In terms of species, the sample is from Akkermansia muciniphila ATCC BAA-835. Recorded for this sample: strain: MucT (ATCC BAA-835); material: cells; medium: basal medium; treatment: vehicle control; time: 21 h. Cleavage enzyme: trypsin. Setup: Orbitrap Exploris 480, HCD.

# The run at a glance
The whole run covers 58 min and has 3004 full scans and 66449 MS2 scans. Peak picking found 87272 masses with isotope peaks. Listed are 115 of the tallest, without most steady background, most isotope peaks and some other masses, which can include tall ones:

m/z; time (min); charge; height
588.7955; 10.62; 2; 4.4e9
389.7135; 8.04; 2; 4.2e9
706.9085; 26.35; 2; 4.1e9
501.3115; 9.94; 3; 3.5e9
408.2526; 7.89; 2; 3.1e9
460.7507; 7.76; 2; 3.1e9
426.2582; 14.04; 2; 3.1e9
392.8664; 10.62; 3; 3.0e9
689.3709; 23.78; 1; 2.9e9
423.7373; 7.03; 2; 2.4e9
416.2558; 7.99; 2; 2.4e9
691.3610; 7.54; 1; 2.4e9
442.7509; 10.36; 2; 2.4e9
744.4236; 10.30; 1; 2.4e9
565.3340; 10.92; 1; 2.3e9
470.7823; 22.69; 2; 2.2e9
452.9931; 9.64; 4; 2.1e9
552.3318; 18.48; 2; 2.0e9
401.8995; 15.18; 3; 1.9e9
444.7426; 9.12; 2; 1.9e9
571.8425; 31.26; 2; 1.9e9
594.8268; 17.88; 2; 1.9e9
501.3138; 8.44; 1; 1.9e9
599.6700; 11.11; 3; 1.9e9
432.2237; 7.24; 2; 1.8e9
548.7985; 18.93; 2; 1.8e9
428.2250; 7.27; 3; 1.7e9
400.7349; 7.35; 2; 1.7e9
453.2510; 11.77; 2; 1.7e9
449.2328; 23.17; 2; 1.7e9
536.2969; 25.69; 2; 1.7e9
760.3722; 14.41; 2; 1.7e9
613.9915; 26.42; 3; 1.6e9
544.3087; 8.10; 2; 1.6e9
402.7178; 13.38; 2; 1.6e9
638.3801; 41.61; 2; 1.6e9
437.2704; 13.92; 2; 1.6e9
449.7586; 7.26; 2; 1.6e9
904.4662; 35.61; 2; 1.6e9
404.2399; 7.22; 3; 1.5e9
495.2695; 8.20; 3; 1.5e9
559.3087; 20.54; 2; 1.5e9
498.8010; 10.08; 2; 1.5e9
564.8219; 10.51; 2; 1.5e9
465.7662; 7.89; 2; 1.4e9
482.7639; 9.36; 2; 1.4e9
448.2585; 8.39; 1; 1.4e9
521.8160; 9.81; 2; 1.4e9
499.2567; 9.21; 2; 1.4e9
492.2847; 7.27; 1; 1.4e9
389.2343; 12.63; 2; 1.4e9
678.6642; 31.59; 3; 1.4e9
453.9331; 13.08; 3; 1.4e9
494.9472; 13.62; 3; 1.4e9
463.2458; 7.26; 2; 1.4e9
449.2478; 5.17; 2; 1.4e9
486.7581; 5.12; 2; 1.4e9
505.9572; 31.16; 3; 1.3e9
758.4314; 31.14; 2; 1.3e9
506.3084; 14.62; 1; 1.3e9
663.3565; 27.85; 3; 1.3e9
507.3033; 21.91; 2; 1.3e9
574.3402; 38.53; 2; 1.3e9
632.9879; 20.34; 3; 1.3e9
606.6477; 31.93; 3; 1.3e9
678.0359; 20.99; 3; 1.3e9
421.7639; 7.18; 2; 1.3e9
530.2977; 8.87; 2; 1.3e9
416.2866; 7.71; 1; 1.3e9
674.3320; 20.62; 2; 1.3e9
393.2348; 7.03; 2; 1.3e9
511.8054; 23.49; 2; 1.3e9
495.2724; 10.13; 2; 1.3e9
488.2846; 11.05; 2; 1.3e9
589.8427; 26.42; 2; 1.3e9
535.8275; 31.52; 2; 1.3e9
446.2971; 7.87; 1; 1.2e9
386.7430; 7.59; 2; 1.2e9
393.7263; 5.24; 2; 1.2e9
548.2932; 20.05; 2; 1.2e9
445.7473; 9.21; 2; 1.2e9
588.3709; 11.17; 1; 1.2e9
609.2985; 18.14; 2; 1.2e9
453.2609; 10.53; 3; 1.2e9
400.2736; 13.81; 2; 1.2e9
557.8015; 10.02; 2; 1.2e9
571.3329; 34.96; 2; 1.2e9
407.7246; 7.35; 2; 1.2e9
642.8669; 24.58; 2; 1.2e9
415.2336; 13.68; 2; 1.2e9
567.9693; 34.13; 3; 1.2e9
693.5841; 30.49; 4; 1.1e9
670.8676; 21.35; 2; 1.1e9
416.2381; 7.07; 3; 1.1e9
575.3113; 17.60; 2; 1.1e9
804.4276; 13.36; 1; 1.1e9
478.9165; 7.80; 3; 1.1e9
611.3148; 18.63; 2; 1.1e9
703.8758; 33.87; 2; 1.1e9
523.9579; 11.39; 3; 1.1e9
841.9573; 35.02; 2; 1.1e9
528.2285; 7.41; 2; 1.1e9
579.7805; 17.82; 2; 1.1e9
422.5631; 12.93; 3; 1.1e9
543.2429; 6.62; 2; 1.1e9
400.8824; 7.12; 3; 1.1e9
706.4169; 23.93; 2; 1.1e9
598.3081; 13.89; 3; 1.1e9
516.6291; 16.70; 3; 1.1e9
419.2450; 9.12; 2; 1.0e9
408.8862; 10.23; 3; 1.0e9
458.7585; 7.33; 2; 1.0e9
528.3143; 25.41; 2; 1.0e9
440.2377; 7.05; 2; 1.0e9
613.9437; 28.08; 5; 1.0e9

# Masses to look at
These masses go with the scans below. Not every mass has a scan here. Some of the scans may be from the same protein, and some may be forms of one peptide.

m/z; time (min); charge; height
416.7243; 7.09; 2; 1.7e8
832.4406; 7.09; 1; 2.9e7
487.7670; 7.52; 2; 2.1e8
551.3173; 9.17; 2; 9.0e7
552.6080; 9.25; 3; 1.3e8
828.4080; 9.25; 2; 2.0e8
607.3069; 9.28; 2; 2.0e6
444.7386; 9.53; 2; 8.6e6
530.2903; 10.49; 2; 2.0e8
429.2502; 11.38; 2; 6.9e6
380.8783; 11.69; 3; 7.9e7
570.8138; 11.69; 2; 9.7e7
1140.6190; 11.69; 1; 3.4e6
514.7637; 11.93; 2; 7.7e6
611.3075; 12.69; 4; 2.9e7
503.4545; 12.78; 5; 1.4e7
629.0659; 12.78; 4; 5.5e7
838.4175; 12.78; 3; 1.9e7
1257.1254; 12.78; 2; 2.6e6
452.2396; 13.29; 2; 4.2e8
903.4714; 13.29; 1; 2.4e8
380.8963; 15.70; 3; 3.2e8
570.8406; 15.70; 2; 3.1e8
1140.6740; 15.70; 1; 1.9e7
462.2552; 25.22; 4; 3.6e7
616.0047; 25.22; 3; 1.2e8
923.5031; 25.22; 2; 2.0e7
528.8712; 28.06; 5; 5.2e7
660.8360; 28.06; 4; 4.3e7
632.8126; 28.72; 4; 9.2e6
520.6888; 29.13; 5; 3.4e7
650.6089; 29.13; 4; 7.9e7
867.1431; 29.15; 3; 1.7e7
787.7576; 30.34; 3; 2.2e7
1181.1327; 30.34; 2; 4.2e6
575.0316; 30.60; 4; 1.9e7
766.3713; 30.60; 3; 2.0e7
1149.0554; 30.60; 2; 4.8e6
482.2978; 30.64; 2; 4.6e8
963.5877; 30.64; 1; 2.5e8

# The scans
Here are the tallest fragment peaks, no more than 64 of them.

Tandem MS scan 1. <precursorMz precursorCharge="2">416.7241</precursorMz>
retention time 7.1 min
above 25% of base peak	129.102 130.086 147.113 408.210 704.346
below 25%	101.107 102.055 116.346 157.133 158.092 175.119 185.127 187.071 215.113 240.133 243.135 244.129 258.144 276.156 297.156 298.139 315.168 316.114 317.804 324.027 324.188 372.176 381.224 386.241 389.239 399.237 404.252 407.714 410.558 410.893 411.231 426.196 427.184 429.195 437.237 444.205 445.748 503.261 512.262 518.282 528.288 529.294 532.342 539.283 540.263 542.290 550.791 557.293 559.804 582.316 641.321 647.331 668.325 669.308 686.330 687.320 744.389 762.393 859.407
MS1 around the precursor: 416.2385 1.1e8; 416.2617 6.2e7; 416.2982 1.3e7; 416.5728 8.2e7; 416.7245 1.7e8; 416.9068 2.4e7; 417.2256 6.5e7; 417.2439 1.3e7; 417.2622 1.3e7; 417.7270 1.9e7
Assignment: KGEEIEK (near certain, 99%)
Source protein: Small ribosomal subunit protein uS3 (rpsC, B2UMT3)
Assignments: 147.113 y1, 276.156 y2, 389.239 y3, 518.282 y4, 647.331 y5, 704.346 y6, 315.168 b3, 444.205 b4, 557.293 b5, 686.330 b6, 129.102 y1-H2O, 130.086 y1-NH3, 258.144 y2-H2O, 687.320 y6-NH3, 297.156 b3-H2O, 298.139 b3-NH3, 426.196 b4-H2O, 427.184 b4-NH3, 539.283 b5-H2O, 540.263 b5-NH3, 668.325 b6-H2O, 669.308 b6-NH3, 101.107 a1, 529.294 a5, 407.714 parent-H2O++, 408.210 parent-NH3++, 187.071 int. GE, 243.135 int. EI, 316.114 int. GEE, 372.176 int. EEI, 429.195 int. GEEI, 102.055 E immonium

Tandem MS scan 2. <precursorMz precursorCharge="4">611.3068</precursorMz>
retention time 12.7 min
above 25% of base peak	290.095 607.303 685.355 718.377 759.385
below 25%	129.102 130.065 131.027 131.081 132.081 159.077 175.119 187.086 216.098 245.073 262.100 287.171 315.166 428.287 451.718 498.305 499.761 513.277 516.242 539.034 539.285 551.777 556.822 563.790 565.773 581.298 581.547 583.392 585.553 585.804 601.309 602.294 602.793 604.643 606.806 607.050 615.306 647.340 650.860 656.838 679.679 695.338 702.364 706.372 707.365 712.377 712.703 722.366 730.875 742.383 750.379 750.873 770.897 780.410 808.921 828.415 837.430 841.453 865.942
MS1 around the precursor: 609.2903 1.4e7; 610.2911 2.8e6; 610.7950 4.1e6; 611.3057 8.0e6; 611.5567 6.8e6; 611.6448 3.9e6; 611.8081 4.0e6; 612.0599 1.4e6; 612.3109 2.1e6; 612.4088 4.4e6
Assignment: CWVNKRDEVVSQQNSRPSGPR (near certain, 99%)
Source protein: Small ribosomal subunit protein uS3 (rpsC, B2UMT3)
Assignments: 175.119 y1, 513.277 y5, 499.761 y9++, 563.790 y10++, 607.303 y11++, 656.838 y12++, 706.372 y13++, 770.897 y14++, 828.415 y15++, 604.643 y16+++, 647.340 y17+++, 685.355 y18+++, 718.377 y19+++, 539.034 y19++++, 780.410 y20+++, 585.553 y20++++, 290.095 b2, 451.718 b7++, 516.242 b8++, 565.773 b9++, 615.306 b10++, 262.100 a2, 606.806 parent-H2O++++, 607.050 parent-NH3++++, 216.098 int. SQ, 315.166 int. VSQ, 539.285 y19++++ isotope, 585.804 y20++++ isotope

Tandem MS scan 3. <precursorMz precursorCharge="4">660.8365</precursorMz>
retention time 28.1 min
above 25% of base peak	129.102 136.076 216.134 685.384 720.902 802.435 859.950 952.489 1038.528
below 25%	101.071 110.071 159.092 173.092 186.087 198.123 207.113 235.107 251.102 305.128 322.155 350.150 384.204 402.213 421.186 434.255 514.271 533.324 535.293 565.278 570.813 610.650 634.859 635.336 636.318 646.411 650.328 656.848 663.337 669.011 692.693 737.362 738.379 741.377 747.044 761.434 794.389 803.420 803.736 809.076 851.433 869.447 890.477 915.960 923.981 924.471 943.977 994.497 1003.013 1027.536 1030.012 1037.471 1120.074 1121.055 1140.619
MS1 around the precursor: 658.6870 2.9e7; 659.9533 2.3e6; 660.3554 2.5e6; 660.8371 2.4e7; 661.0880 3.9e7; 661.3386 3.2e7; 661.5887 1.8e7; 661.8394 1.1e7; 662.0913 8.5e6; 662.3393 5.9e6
Assignment: SKWYATGQDYATKLHEDLVMRK (near certain, 99%)
Source protein: Small ribosomal subunit protein uS3 (rpsC, B2UMT3)
Assignments: 434.255 y3, 533.324 y4, 646.411 y5, 761.434 y6, 890.477 y7, 1027.536 y8, 514.271 y8++, 1140.619 y9, 570.813 y9++, 634.859 y10++, 685.384 y11++, 720.902 y12++, 802.435 y13++, 535.293 y13+++, 859.950 y14++, 923.981 y15++, 952.489 y16++, 1003.013 y17++, 669.011 y17+++, 1038.528 y18++, 692.693 y18+++, 747.044 y19+++, 809.076 y20+++, 216.134 b2, 402.213 b3, 565.278 b4, 636.318 b5, 737.362 b6, 794.389 b7, 1037.471 b9, 129.102 y1-H2O, 851.433 y14-NH3++, 943.977 y16-NH3++, 994.497 y17-NH3++, 1030.012 y18-NH3++, 198.123 b2-H2O, 384.204 b3-H2O, 173.092 int. AT, 186.087 int. GQ, 207.113 int. YA-CO, 235.107 int. YA, 322.155 int. WY-CO, 350.150 int. WY, 421.186 int. WYA, 101.071 Q immonium, 110.071 H immonium, 136.076 Y immonium, 159.092 W immonium

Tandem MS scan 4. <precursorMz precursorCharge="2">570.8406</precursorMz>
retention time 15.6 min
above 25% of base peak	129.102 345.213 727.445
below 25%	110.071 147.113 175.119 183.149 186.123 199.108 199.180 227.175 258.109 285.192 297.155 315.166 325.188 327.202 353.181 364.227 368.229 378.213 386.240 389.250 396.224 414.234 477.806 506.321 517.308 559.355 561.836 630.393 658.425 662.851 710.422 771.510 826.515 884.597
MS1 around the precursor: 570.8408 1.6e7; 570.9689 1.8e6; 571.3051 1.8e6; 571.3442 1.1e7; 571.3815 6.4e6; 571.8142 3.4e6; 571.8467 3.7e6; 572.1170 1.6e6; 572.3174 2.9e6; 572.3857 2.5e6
Assignment: EGKVPLQTLR (near certain, 99%)
Source protein: Small ribosomal subunit protein uS3 (rpsC, B2UMT3)
Assignments: 175.119 y1, 389.250 y3, 517.308 y4, 630.393 y5, 727.445 y6, 364.227 y6++, 826.515 y7, 477.806 y8++, 506.321 y9++, 315.166 b3, 414.234 b4, 710.422 y6-NH3, 297.155 b3-H2O, 396.224 b4-H2O, 386.240 a4, 561.836 parent-H2O++, 186.123 int. GK, 285.192 int. GKV

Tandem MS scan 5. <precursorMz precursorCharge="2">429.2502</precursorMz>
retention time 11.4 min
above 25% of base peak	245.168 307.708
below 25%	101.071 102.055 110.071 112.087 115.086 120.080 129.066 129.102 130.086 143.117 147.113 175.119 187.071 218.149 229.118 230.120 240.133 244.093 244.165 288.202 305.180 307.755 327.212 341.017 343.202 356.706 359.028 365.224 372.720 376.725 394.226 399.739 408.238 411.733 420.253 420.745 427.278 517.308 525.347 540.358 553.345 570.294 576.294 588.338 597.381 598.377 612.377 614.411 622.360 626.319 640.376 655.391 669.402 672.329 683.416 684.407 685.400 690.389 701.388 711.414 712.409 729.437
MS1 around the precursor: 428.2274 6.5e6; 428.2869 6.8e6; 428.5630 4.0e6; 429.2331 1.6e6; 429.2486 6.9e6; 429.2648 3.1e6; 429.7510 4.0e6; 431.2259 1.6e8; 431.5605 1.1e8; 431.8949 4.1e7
Assignment: GADGIRIR (very likely, 95%)
Source protein: Small ribosomal subunit protein uS3 (rpsC, B2UMT3)
Assignments: 175.119 y1, 288.202 y2, 614.411 y5, 307.708 y5++, 729.437 y6, 365.224 y6++, 129.066 b2, 244.093 b3, 570.294 b6, 427.278 y3-NH3, 540.358 y4-NH3, 597.381 y5-NH3, 712.409 y6-NH3, 356.706 y6-NH3++, 101.071 a2, 187.071 int. AD, 327.212 int. GIR, 112.087 R-NH3 immonium

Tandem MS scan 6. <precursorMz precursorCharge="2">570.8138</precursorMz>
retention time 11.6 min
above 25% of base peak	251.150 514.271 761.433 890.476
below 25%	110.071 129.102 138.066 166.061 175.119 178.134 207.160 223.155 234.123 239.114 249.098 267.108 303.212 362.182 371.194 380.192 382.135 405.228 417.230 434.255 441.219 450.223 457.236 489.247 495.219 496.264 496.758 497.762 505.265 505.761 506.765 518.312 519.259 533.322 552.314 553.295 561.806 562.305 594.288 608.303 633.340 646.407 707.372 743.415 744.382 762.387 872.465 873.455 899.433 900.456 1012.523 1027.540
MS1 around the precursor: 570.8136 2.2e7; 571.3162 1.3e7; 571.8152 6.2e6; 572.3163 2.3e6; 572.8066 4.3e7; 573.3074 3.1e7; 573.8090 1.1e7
Compared with scan 3, this peptide measures about 1499.70 Da lighter. Shared peaks include that scan's y3, y4, y5, y6, y7, y8 and y8++.
Assignment: LHEDLVMRK (near certain, 99%)
Source protein: Small ribosomal subunit protein uS3 (rpsC, B2UMT3)
Assignments: 303.212 y2, 434.255 y3, 533.322 y4, 646.407 y5, 761.433 y6, 890.476 y7, 1027.540 y8, 514.271 y8++, 251.150 b2, 380.192 b3, 495.219 b4, 608.303 b5, 707.372 b6, 497.762 b8++, 129.102 y1-H2O, 417.230 y3-NH3, 872.465 y7-H2O, 873.455 y7-NH3, 505.265 y8-H2O++, 505.761 y8-NH3++, 362.182 b3-H2O, 489.247 b8-NH3++, 223.155 a2, 561.806 parent-H2O++, 562.305 parent-NH3++, 239.114 int. HE-CO, 249.098 int. HE-H2O, 267.108 int. HE, 382.135 int. HED, 110.071 H immonium

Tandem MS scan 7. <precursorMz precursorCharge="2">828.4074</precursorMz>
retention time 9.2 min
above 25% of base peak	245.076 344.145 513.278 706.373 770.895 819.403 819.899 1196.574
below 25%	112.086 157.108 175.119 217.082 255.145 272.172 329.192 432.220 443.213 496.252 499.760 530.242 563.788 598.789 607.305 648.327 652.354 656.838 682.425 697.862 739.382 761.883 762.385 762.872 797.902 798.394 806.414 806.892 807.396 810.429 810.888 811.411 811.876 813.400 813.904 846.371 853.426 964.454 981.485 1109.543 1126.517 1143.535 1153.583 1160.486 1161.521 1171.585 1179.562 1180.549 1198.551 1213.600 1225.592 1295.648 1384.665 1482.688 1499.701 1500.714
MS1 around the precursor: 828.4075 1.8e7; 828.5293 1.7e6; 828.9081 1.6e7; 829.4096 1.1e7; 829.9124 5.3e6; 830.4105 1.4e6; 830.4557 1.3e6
Compared with scan 2, the neutral mass is about 786.40 Da lighter. Shared peaks include that scan's y1, y5, y9++, y10++, y11++, y12++, y13++ and y14++.
Assignment: DEVVSQQNSRPSGPR (near certain, 99%)
Source protein: Small ribosomal subunit protein uS3 (rpsC, B2UMT3)
Assignments: 175.119 y1, 272.172 y2, 329.192 y3, 513.278 y5, 499.760 y9++, 563.788 y10++, 1213.600 y11, 607.305 y11++, 656.838 y12++, 706.373 y13++, 770.895 y14++, 245.076 b2, 344.145 b3, 443.213 b4, 530.242 b5, 1143.535 b10, 157.108 y1-H2O, 255.145 y2-NH3, 496.252 y5-NH3, 652.354 y6-NH3, 739.382 y7-NH3, 853.426 y8-NH3, 981.485 y9-NH3, 1109.543 y10-NH3, 1196.574 y11-NH3, 598.789 y11-NH3++, 1295.648 y12-NH3, 648.327 y12-NH3++, 697.862 y13-NH3++, 761.883 y14-H2O++, 762.385 y14-NH3++, 1126.517 b10-NH3, 217.082 a2, 819.403 parent-H2O++, 819.899 parent-NH3++, 112.086 R-NH3 immonium

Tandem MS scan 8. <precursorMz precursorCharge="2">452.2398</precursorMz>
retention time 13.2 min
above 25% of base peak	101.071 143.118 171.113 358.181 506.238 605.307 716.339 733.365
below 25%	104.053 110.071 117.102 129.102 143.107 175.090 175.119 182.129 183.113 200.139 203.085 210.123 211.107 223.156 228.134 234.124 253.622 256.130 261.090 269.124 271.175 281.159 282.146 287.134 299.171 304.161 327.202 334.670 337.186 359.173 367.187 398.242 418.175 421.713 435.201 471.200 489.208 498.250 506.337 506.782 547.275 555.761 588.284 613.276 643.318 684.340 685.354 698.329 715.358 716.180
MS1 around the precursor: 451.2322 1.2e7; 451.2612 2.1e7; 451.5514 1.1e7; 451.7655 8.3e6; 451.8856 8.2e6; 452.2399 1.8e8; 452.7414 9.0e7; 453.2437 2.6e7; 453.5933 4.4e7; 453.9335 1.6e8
Assignment: AVQVAMER (near certain, 99%)
Source protein: Small ribosomal subunit protein uS3 (rpsC, B2UMT3)
Assignments: 175.119 y1, 304.161 y2, 435.201 y3, 506.238 y4, 253.622 y4++, 605.307 y5, 733.365 y6, 367.187 y6++, 171.113 b2, 299.171 b3, 398.242 b4, 287.134 y2-NH3, 418.175 y3-NH3, 489.208 y4-NH3, 588.284 y5-NH3, 715.358 y6-H2O, 716.339 y6-NH3, 358.181 y6-H2O++, 281.159 b3-H2O, 282.146 b3-NH3, 143.118 a2, 271.175 a3, 175.090 int. AM-CO, 200.139 int. VQ-CO, 203.085 int. AM, 228.134 int. VQ, 261.090 int. ME, 327.202 int. VQV, 101.071 Q immonium, 104.053 M immonium

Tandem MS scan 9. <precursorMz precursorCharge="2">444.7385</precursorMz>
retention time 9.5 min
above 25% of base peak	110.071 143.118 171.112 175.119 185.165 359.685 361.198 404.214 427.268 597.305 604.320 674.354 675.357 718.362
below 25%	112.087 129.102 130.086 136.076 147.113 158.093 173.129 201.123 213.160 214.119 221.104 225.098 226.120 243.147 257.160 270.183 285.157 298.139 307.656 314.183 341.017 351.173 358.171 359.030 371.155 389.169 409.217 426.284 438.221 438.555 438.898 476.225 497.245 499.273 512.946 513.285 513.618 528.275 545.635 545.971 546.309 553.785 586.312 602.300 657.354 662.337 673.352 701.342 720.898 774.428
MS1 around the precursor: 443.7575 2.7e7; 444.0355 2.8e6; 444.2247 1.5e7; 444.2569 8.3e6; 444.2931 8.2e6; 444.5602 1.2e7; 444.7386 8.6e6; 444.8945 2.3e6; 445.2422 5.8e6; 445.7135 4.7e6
Assignment: AVNKDWR (near certain, 99%)
Source protein: Small ribosomal subunit protein uS3 (rpsC, B2UMT3)
Assignments: 175.119 y1, 361.198 y2, 476.225 y3, 604.320 y4, 718.362 y5, 359.685 y5++, 409.217 y6++, 171.112 b2, 285.157 b3, 528.275 b5, 158.093 y1-NH3, 586.312 y4-H2O, 701.342 y5-NH3, 351.173 y5-NH3++, 143.118 a2, 257.160 a3, 214.119 int. VN, 243.147 int. NK, 358.171 int. NKD, 112.087 R-NH3 immonium

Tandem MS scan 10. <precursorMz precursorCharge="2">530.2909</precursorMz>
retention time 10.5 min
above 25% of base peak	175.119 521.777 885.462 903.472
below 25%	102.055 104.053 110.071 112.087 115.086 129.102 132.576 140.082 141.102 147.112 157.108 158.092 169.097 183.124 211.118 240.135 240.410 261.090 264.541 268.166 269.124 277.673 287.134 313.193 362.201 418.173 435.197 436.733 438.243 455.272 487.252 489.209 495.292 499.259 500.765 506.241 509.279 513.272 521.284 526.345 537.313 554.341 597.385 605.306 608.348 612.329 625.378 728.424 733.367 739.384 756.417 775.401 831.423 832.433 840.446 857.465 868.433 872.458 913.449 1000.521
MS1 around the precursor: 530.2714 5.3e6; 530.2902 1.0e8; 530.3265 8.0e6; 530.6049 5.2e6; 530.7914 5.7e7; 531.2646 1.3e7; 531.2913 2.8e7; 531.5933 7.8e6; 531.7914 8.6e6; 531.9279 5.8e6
Against scan 8, the neutral mass is about 156.10 Da heavier. The peaks in common include that scan's y1, y4, y5 and y6. Moved by the same mass: that scan's b3 to 455.272 (b4 here), b4 to 554.341 (b5 here).
Assignment: RAVQVAMER (near certain, 99%)
Source protein: Small ribosomal subunit protein uS3 (rpsC, B2UMT3)
Assignments: 175.119 y1, 506.241 y4, 605.306 y5, 733.367 y6, 832.433 y7, 903.472 y8, 455.272 b4, 554.341 b5, 277.673 b5++, 625.378 b6, 313.193 b6++, 756.417 b7, 885.462 b8, 157.108 y1-H2O, 158.092 y1-NH3, 287.134 y2-NH3, 418.173 y3-NH3, 489.209 y4-NH3, 211.118 b2-NH3, 438.243 b4-NH3, 537.313 b5-NH3, 608.348 b6-NH3, 868.433 b8-NH3, 526.345 a5, 597.385 a6, 728.424 a7, 857.465 a8, 521.284 parent-H2O++, 521.777 parent-NH3++, 261.090 int. ME, 102.055 E immonium, 104.053 M immonium, 112.087 R-NH3 immonium

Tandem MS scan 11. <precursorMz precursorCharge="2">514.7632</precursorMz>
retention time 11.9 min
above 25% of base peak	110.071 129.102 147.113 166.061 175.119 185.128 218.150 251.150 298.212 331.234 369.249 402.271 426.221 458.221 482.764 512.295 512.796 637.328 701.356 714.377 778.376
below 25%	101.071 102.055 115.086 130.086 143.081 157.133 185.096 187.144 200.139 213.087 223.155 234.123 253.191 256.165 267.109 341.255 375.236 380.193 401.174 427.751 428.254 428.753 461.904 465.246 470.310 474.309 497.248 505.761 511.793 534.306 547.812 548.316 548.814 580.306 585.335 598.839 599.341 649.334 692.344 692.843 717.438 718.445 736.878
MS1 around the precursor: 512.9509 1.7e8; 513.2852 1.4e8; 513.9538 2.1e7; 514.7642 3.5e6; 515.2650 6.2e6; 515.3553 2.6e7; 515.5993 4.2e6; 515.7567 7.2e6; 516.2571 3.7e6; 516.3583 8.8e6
Against scan 6, the neutral mass is about 112.10 Da lighter. Shared peaks include that scan's b2 and b3. Shifted by that mass, divided by the ion's charge: that scan's y5 to 534.306 (y4 here), y6 to 649.334 (y5 here), y7 to 778.376 (y6 here), y8++ to 458.221 (y7++ here).
Assignment: LHEDLVM(+15.99)R (near certain, 99%)
Source protein: Small ribosomal subunit protein uS3 (rpsC, B2UMT3)
Assignments: 175.119 y1, 534.306 y4, 649.334 y5, 778.376 y6, 458.221 y7++, 251.150 b2, 380.193 b3, 470.310 y4-CH4SO, 585.335 y5-CH4SO, 714.377 y6-CH4SO, 426.221 y7-CH4SO++, 223.155 a2, 482.764 parent-CH4SO++, 505.761 parent-H2O++, 102.055 E immonium, 110.071 H immonium

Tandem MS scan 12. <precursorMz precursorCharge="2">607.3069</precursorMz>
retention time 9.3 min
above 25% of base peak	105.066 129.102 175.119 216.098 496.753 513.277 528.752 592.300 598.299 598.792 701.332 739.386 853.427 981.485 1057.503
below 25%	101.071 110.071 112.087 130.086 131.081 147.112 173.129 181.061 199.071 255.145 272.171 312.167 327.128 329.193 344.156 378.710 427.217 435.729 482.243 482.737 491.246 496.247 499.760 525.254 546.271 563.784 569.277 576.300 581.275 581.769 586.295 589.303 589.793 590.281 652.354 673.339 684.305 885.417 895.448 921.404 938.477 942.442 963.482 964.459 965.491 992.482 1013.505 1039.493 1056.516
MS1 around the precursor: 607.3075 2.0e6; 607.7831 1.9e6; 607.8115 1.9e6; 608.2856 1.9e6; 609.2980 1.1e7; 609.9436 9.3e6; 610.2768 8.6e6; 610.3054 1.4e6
Against scan 7, the neutral mass is about 442.20 Da lighter. Shared peaks include scan 7's y1, y2, y3, y5, y9++ and y10++. Shifted by that mass, divided by the ion's charge: scan 7's b10 to 701.332 (b6 here), y12++ to 435.729 (y8++ here).
Assignment: SQQNSRPSGPR (near certain, 99%)
Source protein: Small ribosomal subunit protein uS3 (rpsC, B2UMT3)
Assignments: 175.119 y1, 272.171 y2, 329.193 y3, 513.277 y5, 378.710 y7++, 435.729 y8++, 499.760 y9++, 563.784 y10++, 216.098 b2, 344.156 b3, 701.332 b6, 885.417 b8, 942.442 b9, 1039.493 b10, 255.145 y2-NH3, 312.167 y3-NH3, 496.247 y5-NH3, 652.354 y6-NH3, 739.386 y7-NH3, 853.427 y8-NH3, 427.217 y8-NH3++, 981.485 y9-NH3, 491.246 y9-NH3++, 199.071 b2-NH3, 327.128 b3-NH3, 684.305 b6-NH3, 673.339 a6, 598.299 parent-H2O++, 598.792 parent-NH3++, 101.071 Q immonium, 112.087 R-NH3 immonium

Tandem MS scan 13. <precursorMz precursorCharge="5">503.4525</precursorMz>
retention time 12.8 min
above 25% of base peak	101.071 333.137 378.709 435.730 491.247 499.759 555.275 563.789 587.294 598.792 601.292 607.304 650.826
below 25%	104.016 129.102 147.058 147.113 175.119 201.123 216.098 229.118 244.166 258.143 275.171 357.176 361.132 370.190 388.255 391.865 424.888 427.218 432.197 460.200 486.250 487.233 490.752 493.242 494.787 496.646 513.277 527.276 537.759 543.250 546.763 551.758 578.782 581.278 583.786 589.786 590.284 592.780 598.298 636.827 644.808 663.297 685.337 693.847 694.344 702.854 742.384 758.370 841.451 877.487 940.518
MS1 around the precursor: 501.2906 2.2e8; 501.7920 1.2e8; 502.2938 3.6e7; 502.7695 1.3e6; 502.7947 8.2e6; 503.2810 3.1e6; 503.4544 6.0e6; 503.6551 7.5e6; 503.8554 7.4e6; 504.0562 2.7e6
Relative to scan 2, the neutral mass is about 71.03 Da heavier. The peaks in common include that scan's y1, y5, y9++, y10++ and y11++. Shifted by that mass, divided by the ion's charge: scan 2's b2 to 361.132, b7++ to 487.233, b8++ to 551.758, b9++ to 601.292, b10++ to 650.826.
Assignment: C(+71.04)WVNKRDEVVSQQNSRPSGPR (likely, 75%)
Source protein: Small ribosomal subunit protein uS3 (rpsC, B2UMT3), if the peptide is right
Assignments: 175.119 y1, 513.277 y5, 378.709 y7++, 435.730 y8++, 499.759 y9++, 563.789 y10++, 607.304 y11++, 361.132 b2, 460.200 b3, 487.233 b7++, 551.758 b8++, 601.292 b9++, 650.826 b10++, 694.344 b11++, 758.370 b12++, 427.218 y8-NH3++, 490.752 y9-H2O++, 491.247 y9-NH3++, 555.275 y10-NH3++, 598.298 y11-H2O++, 598.792 y11-NH3++, 543.250 b8-NH3++, 592.780 b9-NH3++, 685.337 b11-H2O++, 147.058 a1, 333.137 a2, 201.123 int. EV-CO, 216.098 int. SQ, 229.118 int. EV, 101.071 Q immonium

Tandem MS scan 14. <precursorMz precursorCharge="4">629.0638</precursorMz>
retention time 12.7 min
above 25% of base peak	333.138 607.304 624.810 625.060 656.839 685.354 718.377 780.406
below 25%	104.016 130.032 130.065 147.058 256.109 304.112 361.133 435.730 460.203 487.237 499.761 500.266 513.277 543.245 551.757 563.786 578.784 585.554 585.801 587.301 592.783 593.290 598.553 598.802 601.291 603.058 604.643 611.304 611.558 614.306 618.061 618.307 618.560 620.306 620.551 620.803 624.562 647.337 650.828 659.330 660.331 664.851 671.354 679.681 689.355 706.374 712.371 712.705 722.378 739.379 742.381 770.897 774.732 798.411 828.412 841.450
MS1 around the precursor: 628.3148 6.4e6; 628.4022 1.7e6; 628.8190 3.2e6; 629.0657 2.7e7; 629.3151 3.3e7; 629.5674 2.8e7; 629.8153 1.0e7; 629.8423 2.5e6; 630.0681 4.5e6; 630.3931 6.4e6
Compared with scan 2, the neutral mass is about 71.03 Da heavier. The peaks in common include that scan's y14++, y15++, y16+++, y17+++, y18+++, y19+++, y20+++ and y20++++. Moved by the same mass, divided by the ion's charge: that scan's b2 to 361.133, b7++ to 487.237, b8++ to 551.757, b9++ to 601.291, b10++ to 650.828.
Assignment: C(+71.04)WVNKRDEVVSQQNSRPSGPR (very likely, 85%)
Source protein: Small ribosomal subunit protein uS3 (rpsC, B2UMT3)
Assignments: 513.277 y5, 435.730 y8++, 499.761 y9++, 563.786 y10++, 607.304 y11++, 656.839 y12++, 706.374 y13++, 770.897 y14++, 828.412 y15++, 604.643 y16+++, 647.337 y17+++, 685.354 y18+++, 718.377 y19+++, 780.406 y20+++, 585.554 y20++++, 361.133 b2, 460.203 b3, 487.237 b7++, 551.757 b8++, 601.291 b9++, 650.828 b10++, 739.379 y7-NH3, 543.245 b8-NH3++, 592.783 b9-NH3++, 147.058 a1, 333.138 a2, 624.562 parent-H2O++++, 624.810 parent-NH3++++, 500.266 y9++ isotope, 585.801 y20++++ isotope, 593.290 b9-NH3++ isotope, 625.060 parent-NH3++++ isotope

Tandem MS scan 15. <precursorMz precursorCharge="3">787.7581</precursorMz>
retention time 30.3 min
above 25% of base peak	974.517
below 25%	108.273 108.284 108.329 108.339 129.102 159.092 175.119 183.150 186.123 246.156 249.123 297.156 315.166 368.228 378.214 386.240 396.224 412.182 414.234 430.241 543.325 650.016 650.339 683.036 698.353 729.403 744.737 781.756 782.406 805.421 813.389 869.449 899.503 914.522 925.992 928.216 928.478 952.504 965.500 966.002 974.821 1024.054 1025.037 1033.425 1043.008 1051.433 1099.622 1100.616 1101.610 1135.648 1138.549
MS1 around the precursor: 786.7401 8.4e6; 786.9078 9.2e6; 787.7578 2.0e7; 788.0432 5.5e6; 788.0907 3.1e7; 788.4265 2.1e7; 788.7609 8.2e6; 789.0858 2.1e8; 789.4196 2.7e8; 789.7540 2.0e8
Compared with scan 4, the neutral mass is about 1220.59 Da heavier. Shared peaks include scan 4's b3, b4 and y1. Shifted by that mass, divided by the ion's charge: scan 4's y6++ to 974.517 (y17++ here).
Assignment: EGKVPLQTLRTPIDYGFAEAR (near certain, 99%)
Source protein: Small ribosomal subunit protein uS3 (rpsC, B2UMT3)
Assignments: 175.119 y1, 246.156 y2, 297.156 y5++, 813.389 y7, 1138.549 y10, 698.353 y12++, 805.421 y14++, 869.449 y15++, 925.992 y16++, 974.517 y17++, 1024.054 y18++, 683.036 y18+++, 315.166 b3, 414.234 b4, 966.002 y17-NH3++, 396.224 b4-H2O, 386.240 a4, 781.756 parent-H2O+++, 186.123 int. GK
Probable second peptide in the scan: EFSEDERSAPAGGELGWISPAR, charge 3, m/z 787.71; its peaks: 430.241 y4, 543.325 y5, 729.403 y6, 1051.433 b9

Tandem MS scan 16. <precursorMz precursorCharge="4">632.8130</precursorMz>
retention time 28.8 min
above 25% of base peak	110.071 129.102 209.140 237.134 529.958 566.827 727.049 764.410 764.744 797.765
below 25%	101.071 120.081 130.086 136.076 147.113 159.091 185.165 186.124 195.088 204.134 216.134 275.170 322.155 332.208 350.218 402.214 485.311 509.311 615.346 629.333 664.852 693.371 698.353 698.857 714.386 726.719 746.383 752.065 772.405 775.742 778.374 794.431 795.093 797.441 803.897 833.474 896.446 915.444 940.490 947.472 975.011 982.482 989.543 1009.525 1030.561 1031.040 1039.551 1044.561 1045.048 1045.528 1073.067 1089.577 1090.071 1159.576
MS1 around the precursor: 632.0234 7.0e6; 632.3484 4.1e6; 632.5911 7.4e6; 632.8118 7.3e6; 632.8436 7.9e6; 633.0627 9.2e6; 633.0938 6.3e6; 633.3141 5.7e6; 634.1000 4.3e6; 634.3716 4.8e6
Relative to scan 3, this peptide measures about 112.09 Da lighter. Recurring here: scan 3's b2 and b3. Moved by the same mass, divided by the ion's charge: scan 3's y3 to 322.155 (y2 here), y7 to 778.374 (y6 here), y8 to 915.444 (y7 here), y11++ to 629.333 (y10++ here), y12++ to 664.852 (y11++ here).
Assignment: SKWYATGQDYATKLHEDLVM(+15.99)R (near certain, 99%)
Source protein: Small ribosomal subunit protein uS3 (rpsC, B2UMT3)
Assignments: 322.155 y2, 778.374 y6, 915.444 y7, 629.333 y10++, 664.852 y11++, 746.383 y12++, 803.897 y13++, 896.446 y15++, 982.482 y17++, 216.134 b2, 402.214 b3, 714.386 y12-CH4SO++, 101.071 Q immonium, 110.071 H immonium, 136.076 Y immonium, 159.091 W immonium

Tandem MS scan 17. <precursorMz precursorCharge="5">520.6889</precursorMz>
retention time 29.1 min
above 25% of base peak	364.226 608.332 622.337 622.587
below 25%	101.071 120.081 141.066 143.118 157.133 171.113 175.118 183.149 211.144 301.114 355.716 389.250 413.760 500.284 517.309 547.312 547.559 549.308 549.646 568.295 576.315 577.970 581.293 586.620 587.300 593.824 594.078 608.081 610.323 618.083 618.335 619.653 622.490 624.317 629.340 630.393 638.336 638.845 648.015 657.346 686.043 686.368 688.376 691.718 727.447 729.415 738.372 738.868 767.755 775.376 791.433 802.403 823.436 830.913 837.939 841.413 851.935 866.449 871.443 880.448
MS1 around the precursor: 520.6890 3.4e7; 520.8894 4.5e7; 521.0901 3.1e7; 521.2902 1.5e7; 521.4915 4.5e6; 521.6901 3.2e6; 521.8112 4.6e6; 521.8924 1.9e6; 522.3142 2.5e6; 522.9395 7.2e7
Against scan 4, this peptide measures about 1458.74 Da heavier. The peaks in common include that scan's y1, y3, y4, y5, y6 and y6++.
Assignment: LGGADIARAEWYREGKVPLQTLR (near certain, 99%)
Source protein: Small ribosomal subunit protein uS3 (rpsC, B2UMT3)
Assignments: 175.118 y1, 389.250 y3, 517.309 y4, 630.393 y5, 727.447 y6, 364.226 y6++, 413.760 y7++, 549.308 y13+++, 691.718 y17+++, 729.415 y18+++, 767.755 y19+++, 791.433 y20+++, 171.113 b2, 657.346 b18+++, 500.284 y4-NH3, 355.716 y6-NH3++, 143.118 a2, 301.114 int. GGAD, 101.071 Q immonium, 549.646 y13+++ isotope

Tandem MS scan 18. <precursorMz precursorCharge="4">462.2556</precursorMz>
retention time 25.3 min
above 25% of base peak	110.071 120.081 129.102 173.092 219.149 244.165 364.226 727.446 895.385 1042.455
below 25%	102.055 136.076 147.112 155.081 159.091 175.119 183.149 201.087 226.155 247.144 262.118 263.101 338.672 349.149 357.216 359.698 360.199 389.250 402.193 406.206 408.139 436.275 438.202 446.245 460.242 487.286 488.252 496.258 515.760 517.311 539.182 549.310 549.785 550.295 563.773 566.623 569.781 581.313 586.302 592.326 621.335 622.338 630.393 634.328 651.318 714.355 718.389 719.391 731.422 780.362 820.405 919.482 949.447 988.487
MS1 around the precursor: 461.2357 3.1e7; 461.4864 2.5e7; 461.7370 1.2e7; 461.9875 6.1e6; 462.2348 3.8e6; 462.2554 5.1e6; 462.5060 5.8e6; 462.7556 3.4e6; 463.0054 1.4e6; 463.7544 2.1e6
Compared with scan 4, this peptide measures about 705.33 Da heavier. Recurring here: that scan's y1, y3, y4, y5, y6 and y6++.
Assignment: AEWYREGKVPLQTLR (near certain, 99%)
Source protein: Small ribosomal subunit protein uS3 (rpsC, B2UMT3)
Assignments: 175.119 y1, 389.250 y3, 517.311 y4, 630.393 y5, 727.446 y6, 364.226 y6++, 487.286 y12+++, 549.310 y13+++, 592.326 y14+++, 201.087 b2, 406.206 b10+++, 173.092 a2, 102.055 E immonium, 136.076 Y immonium, 159.091 W immonium

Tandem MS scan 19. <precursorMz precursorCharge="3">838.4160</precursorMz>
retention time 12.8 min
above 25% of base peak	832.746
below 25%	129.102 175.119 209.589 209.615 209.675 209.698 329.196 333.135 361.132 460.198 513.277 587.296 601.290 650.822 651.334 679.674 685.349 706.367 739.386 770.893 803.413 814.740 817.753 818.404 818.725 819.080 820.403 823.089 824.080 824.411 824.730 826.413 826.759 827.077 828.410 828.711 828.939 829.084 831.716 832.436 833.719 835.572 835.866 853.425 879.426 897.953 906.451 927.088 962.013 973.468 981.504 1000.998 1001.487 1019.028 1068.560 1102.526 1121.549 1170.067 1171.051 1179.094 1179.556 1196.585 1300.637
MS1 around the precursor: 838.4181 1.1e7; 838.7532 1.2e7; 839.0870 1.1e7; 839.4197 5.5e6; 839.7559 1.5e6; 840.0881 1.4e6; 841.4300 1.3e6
The same neutral mass as scan 14, in a different charge state and at about the same time. Recurring here: that scan's b2, b3, b9++, b10++, y5, y13++, y14++ and y15++.
Assignment: C(+71.04)WVNKRDEVVSQQNSRPSGPR (likely, 70%)
Source protein: Small ribosomal subunit protein uS3 (rpsC, B2UMT3), if the peptide is right
Assignments: 175.119 y1, 329.196 y3, 513.277 y5, 706.367 y13++, 770.893 y14++, 828.410 y15++, 906.451 y16++, 361.132 b2, 460.198 b3, 973.468 b7, 1102.526 b8, 601.290 b9++, 1300.637 b10, 650.822 b10++, 879.426 b14++, 1000.998 b16++, 1121.549 b19++, 1170.067 b20++, 739.386 y7-NH3, 853.425 y8-NH3, 981.504 y9-NH3, 1196.585 y11-NH3, 897.953 y16-NH3++, 1019.028 y18-NH3++, 1068.560 y19-NH3++, 685.349 b11-H2O++, 333.135 a2, 832.746 parent-NH3+++

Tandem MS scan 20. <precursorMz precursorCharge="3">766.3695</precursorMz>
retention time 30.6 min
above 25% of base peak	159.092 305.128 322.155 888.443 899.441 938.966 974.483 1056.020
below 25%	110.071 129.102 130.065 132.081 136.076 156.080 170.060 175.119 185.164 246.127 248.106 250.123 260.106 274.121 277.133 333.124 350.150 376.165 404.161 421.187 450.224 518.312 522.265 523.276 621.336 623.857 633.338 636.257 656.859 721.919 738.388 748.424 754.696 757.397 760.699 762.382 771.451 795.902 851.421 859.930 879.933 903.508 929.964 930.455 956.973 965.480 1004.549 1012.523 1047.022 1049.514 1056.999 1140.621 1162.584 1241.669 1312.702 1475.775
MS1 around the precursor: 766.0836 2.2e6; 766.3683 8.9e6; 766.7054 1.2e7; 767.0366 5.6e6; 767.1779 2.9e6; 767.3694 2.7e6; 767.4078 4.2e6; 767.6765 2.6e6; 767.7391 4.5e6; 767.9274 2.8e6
Assignment: WYATGQDYATKLHEDLVMR (near certain, 99%)
Source protein: Small ribosomal subunit protein uS3 (rpsC, B2UMT3)
Assignments: 175.119 y1, 518.312 y4, 633.338 y5, 762.382 y6, 899.441 y7, 450.224 y7++, 1012.523 y8, 1140.621 y9, 1241.669 y10, 621.336 y10++, 1312.702 y11, 656.859 y11++, 1475.775 y12, 738.388 y12++, 795.902 y13++, 859.930 y14++, 888.443 y15++, 938.966 y16++, 974.483 y17++, 1056.020 y18++, 350.150 b2, 421.187 b3, 851.421 y14-NH3++, 879.933 y15-NH3++, 929.964 y16-H2O++, 930.455 y16-NH3++, 965.480 y17-H2O++, 322.155 a2, 760.699 parent-NH3+++, 110.071 H immonium, 136.076 Y immonium, 159.092 W immonium

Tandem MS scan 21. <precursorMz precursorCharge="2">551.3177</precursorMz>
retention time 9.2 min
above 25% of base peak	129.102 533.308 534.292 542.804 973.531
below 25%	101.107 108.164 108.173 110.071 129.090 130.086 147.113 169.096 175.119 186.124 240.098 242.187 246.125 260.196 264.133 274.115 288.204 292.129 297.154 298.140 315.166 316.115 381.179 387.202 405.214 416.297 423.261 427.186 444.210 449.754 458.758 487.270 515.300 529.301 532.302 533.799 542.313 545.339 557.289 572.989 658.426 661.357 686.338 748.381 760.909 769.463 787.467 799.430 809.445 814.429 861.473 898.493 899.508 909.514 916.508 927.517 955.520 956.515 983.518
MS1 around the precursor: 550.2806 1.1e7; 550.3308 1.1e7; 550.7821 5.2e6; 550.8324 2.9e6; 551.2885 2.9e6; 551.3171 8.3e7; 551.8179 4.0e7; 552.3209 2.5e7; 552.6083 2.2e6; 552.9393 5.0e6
Against scan 1, this peptide measures about 269.19 Da heavier. Recurring here: that scan's b3, b4, b5 and b6. Shifted by that mass: scan 1's y1 to 416.297 (y3 here), y2 to 545.339 (y4 here), y3 to 658.426 (y5 here), y4 to 787.467 (y6 here), y5 to 916.508 (y7 here).
Assignment: KGEEIEKIR (near certain, 99%)
Source protein: Small ribosomal subunit protein uS3 (rpsC, B2UMT3)
Assignments: 175.119 y1, 288.204 y2, 416.297 y3, 545.339 y4, 658.426 y5, 787.467 y6, 916.508 y7, 458.758 y7++, 973.531 y8, 487.270 y8++, 186.124 b2, 315.166 b3, 444.210 b4, 557.289 b5, 686.338 b6, 814.429 b7, 927.517 b8, 769.463 y6-H2O, 898.493 y7-H2O, 449.754 y7-H2O++, 955.520 y8-H2O, 956.515 y8-NH3, 169.096 b2-NH3, 297.154 b3-H2O, 298.140 b3-NH3, 427.186 b4-NH3, 909.514 b8-H2O, 101.107 a1, 529.301 a5, 542.313 parent-H2O++, 542.804 parent-NH3++, 242.187 int. KI, 316.115 int. GEE

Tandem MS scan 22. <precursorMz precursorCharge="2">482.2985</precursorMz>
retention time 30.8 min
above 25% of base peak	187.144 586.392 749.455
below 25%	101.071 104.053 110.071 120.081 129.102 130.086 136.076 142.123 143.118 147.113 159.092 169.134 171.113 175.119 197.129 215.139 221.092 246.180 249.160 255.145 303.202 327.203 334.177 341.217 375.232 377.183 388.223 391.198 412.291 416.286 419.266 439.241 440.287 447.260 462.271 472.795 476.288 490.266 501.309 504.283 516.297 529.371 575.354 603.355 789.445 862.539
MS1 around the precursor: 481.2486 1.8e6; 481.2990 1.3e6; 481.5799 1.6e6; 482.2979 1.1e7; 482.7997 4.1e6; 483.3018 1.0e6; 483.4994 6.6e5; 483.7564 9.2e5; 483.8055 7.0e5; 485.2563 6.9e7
Assignment: TLYGIIGVK (near certain, 99%)
Source protein: Small ribosomal subunit protein uS3 (rpsC, B2UMT3)
Assignments: 147.113 y1, 246.180 y2, 303.202 y3, 416.286 y4, 529.371 y5, 586.392 y6, 749.455 y7, 375.232 y7++, 862.539 y8, 215.139 b2, 129.102 y1-H2O, 130.086 y1-NH3, 197.129 b2-H2O, 187.144 a2, 143.118 int. GI-CO, 171.113 int. GI, 221.092 int. YG, 334.177 int. LYG, 341.217 int. GIIG, 447.260 int. LYGI, 136.076 Y immonium

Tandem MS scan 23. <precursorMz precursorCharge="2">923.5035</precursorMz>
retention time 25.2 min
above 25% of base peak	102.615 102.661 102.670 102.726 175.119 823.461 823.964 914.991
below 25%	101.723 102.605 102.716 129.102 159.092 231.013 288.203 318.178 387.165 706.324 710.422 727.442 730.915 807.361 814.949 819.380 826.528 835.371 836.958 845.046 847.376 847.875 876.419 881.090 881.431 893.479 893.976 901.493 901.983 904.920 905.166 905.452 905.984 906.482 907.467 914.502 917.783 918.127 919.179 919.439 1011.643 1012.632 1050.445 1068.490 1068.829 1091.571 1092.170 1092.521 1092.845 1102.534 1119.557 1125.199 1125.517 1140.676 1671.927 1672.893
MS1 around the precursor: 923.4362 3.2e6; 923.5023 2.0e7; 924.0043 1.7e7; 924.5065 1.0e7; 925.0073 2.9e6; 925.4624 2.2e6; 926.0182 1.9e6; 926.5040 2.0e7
Compared with scan 4, the neutral mass is about 705.33 Da heavier. The peaks in common include that scan's y1 and y6. Moved by the same mass: scan 4's b4 to 1119.557 (b9 here).
Assignment: AEWYREGKVPLQTLR (near certain, 99%)
Source protein: Small ribosomal subunit protein uS3 (rpsC, B2UMT3)
Assignments: 175.119 y1, 288.203 y2, 727.442 y6, 1011.643 y9, 1140.676 y10, 823.461 y13++, 387.165 b3, 706.324 b5, 835.371 b6, 1119.557 b9, 710.422 y6-NH3, 814.949 y13-NH3++, 1102.534 b9-NH3, 914.502 parent-H2O++, 914.991 parent-NH3++, 159.092 W immonium, 823.964 y13++ isotope

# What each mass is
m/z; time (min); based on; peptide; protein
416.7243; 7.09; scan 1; KGEEIEK; rpsC
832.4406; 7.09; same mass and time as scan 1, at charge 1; KGEEIEK; rpsC
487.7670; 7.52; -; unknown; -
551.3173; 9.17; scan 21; KGEEIEKIR; rpsC
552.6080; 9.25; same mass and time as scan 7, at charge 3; DEVVSQQNSRPSGPR; rpsC
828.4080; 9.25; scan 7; DEVVSQQNSRPSGPR; rpsC
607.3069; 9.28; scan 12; SQQNSRPSGPR; rpsC
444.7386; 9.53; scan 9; AVNKDWR; rpsC
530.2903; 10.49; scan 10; RAVQVAMER; rpsC
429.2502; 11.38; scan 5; GADGIRIR; rpsC
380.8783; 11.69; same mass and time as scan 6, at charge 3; LHEDLVMRK; rpsC
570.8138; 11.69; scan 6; LHEDLVMRK; rpsC
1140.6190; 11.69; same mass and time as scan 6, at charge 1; LHEDLVMRK; rpsC
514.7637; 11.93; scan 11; LHEDLVM(+15.99)R; rpsC
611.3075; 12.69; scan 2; CWVNKRDEVVSQQNSRPSGPR; rpsC
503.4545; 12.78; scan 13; C(+71.04)WVNKRDEVVSQQNSRPSGPR (uncertain); rpsC, if the peptide is right
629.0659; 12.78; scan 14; C(+71.04)WVNKRDEVVSQQNSRPSGPR; rpsC
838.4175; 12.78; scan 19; C(+71.04)WVNKRDEVVSQQNSRPSGPR (uncertain); rpsC, if the peptide is right
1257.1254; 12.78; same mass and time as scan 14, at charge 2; C(+71.04)WVNKRDEVVSQQNSRPSGPR; rpsC
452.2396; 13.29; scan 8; AVQVAMER; rpsC
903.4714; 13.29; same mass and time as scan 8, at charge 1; AVQVAMER; rpsC
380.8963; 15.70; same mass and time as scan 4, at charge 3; EGKVPLQTLR; rpsC
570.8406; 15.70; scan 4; EGKVPLQTLR; rpsC
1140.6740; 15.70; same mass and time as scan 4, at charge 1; EGKVPLQTLR; rpsC
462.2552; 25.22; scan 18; AEWYREGKVPLQTLR; rpsC
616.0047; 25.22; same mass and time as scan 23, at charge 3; AEWYREGKVPLQTLR; rpsC
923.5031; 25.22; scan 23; AEWYREGKVPLQTLR; rpsC
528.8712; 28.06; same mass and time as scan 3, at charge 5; SKWYATGQDYATKLHEDLVMRK; rpsC
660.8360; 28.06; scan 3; SKWYATGQDYATKLHEDLVMRK; rpsC
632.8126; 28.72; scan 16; SKWYATGQDYATKLHEDLVM(+15.99)R; rpsC
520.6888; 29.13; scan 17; LGGADIARAEWYREGKVPLQTLR; rpsC
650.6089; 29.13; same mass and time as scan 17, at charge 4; LGGADIARAEWYREGKVPLQTLR; rpsC
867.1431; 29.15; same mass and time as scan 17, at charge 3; LGGADIARAEWYREGKVPLQTLR; rpsC
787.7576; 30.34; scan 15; EGKVPLQTLRTPIDYGFAEAR; rpsC
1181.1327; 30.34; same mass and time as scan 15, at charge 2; EGKVPLQTLRTPIDYGFAEAR; rpsC
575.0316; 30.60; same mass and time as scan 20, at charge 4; WYATGQDYATKLHEDLVMR; rpsC
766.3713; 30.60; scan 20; WYATGQDYATKLHEDLVMR; rpsC
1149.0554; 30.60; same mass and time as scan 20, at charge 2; WYATGQDYATKLHEDLVMR; rpsC
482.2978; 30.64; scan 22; TLYGIIGVK; rpsC
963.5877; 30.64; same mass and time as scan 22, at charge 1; TLYGIIGVK; rpsC

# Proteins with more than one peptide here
- Scans 1, 2, 3, 4, 5, 6, 7, 8, 9, 10, 11, 12, 14, 15, 16, 17, 18, 20, 21, 22 and 23: 19 peptides of Small ribosomal subunit protein uS3 (rpsC, B2UMT3). These scans cover residues 13-41, 80-88, 138-154 and 159-222 of its 229 residues. Scans 13 and 19 may belong here too.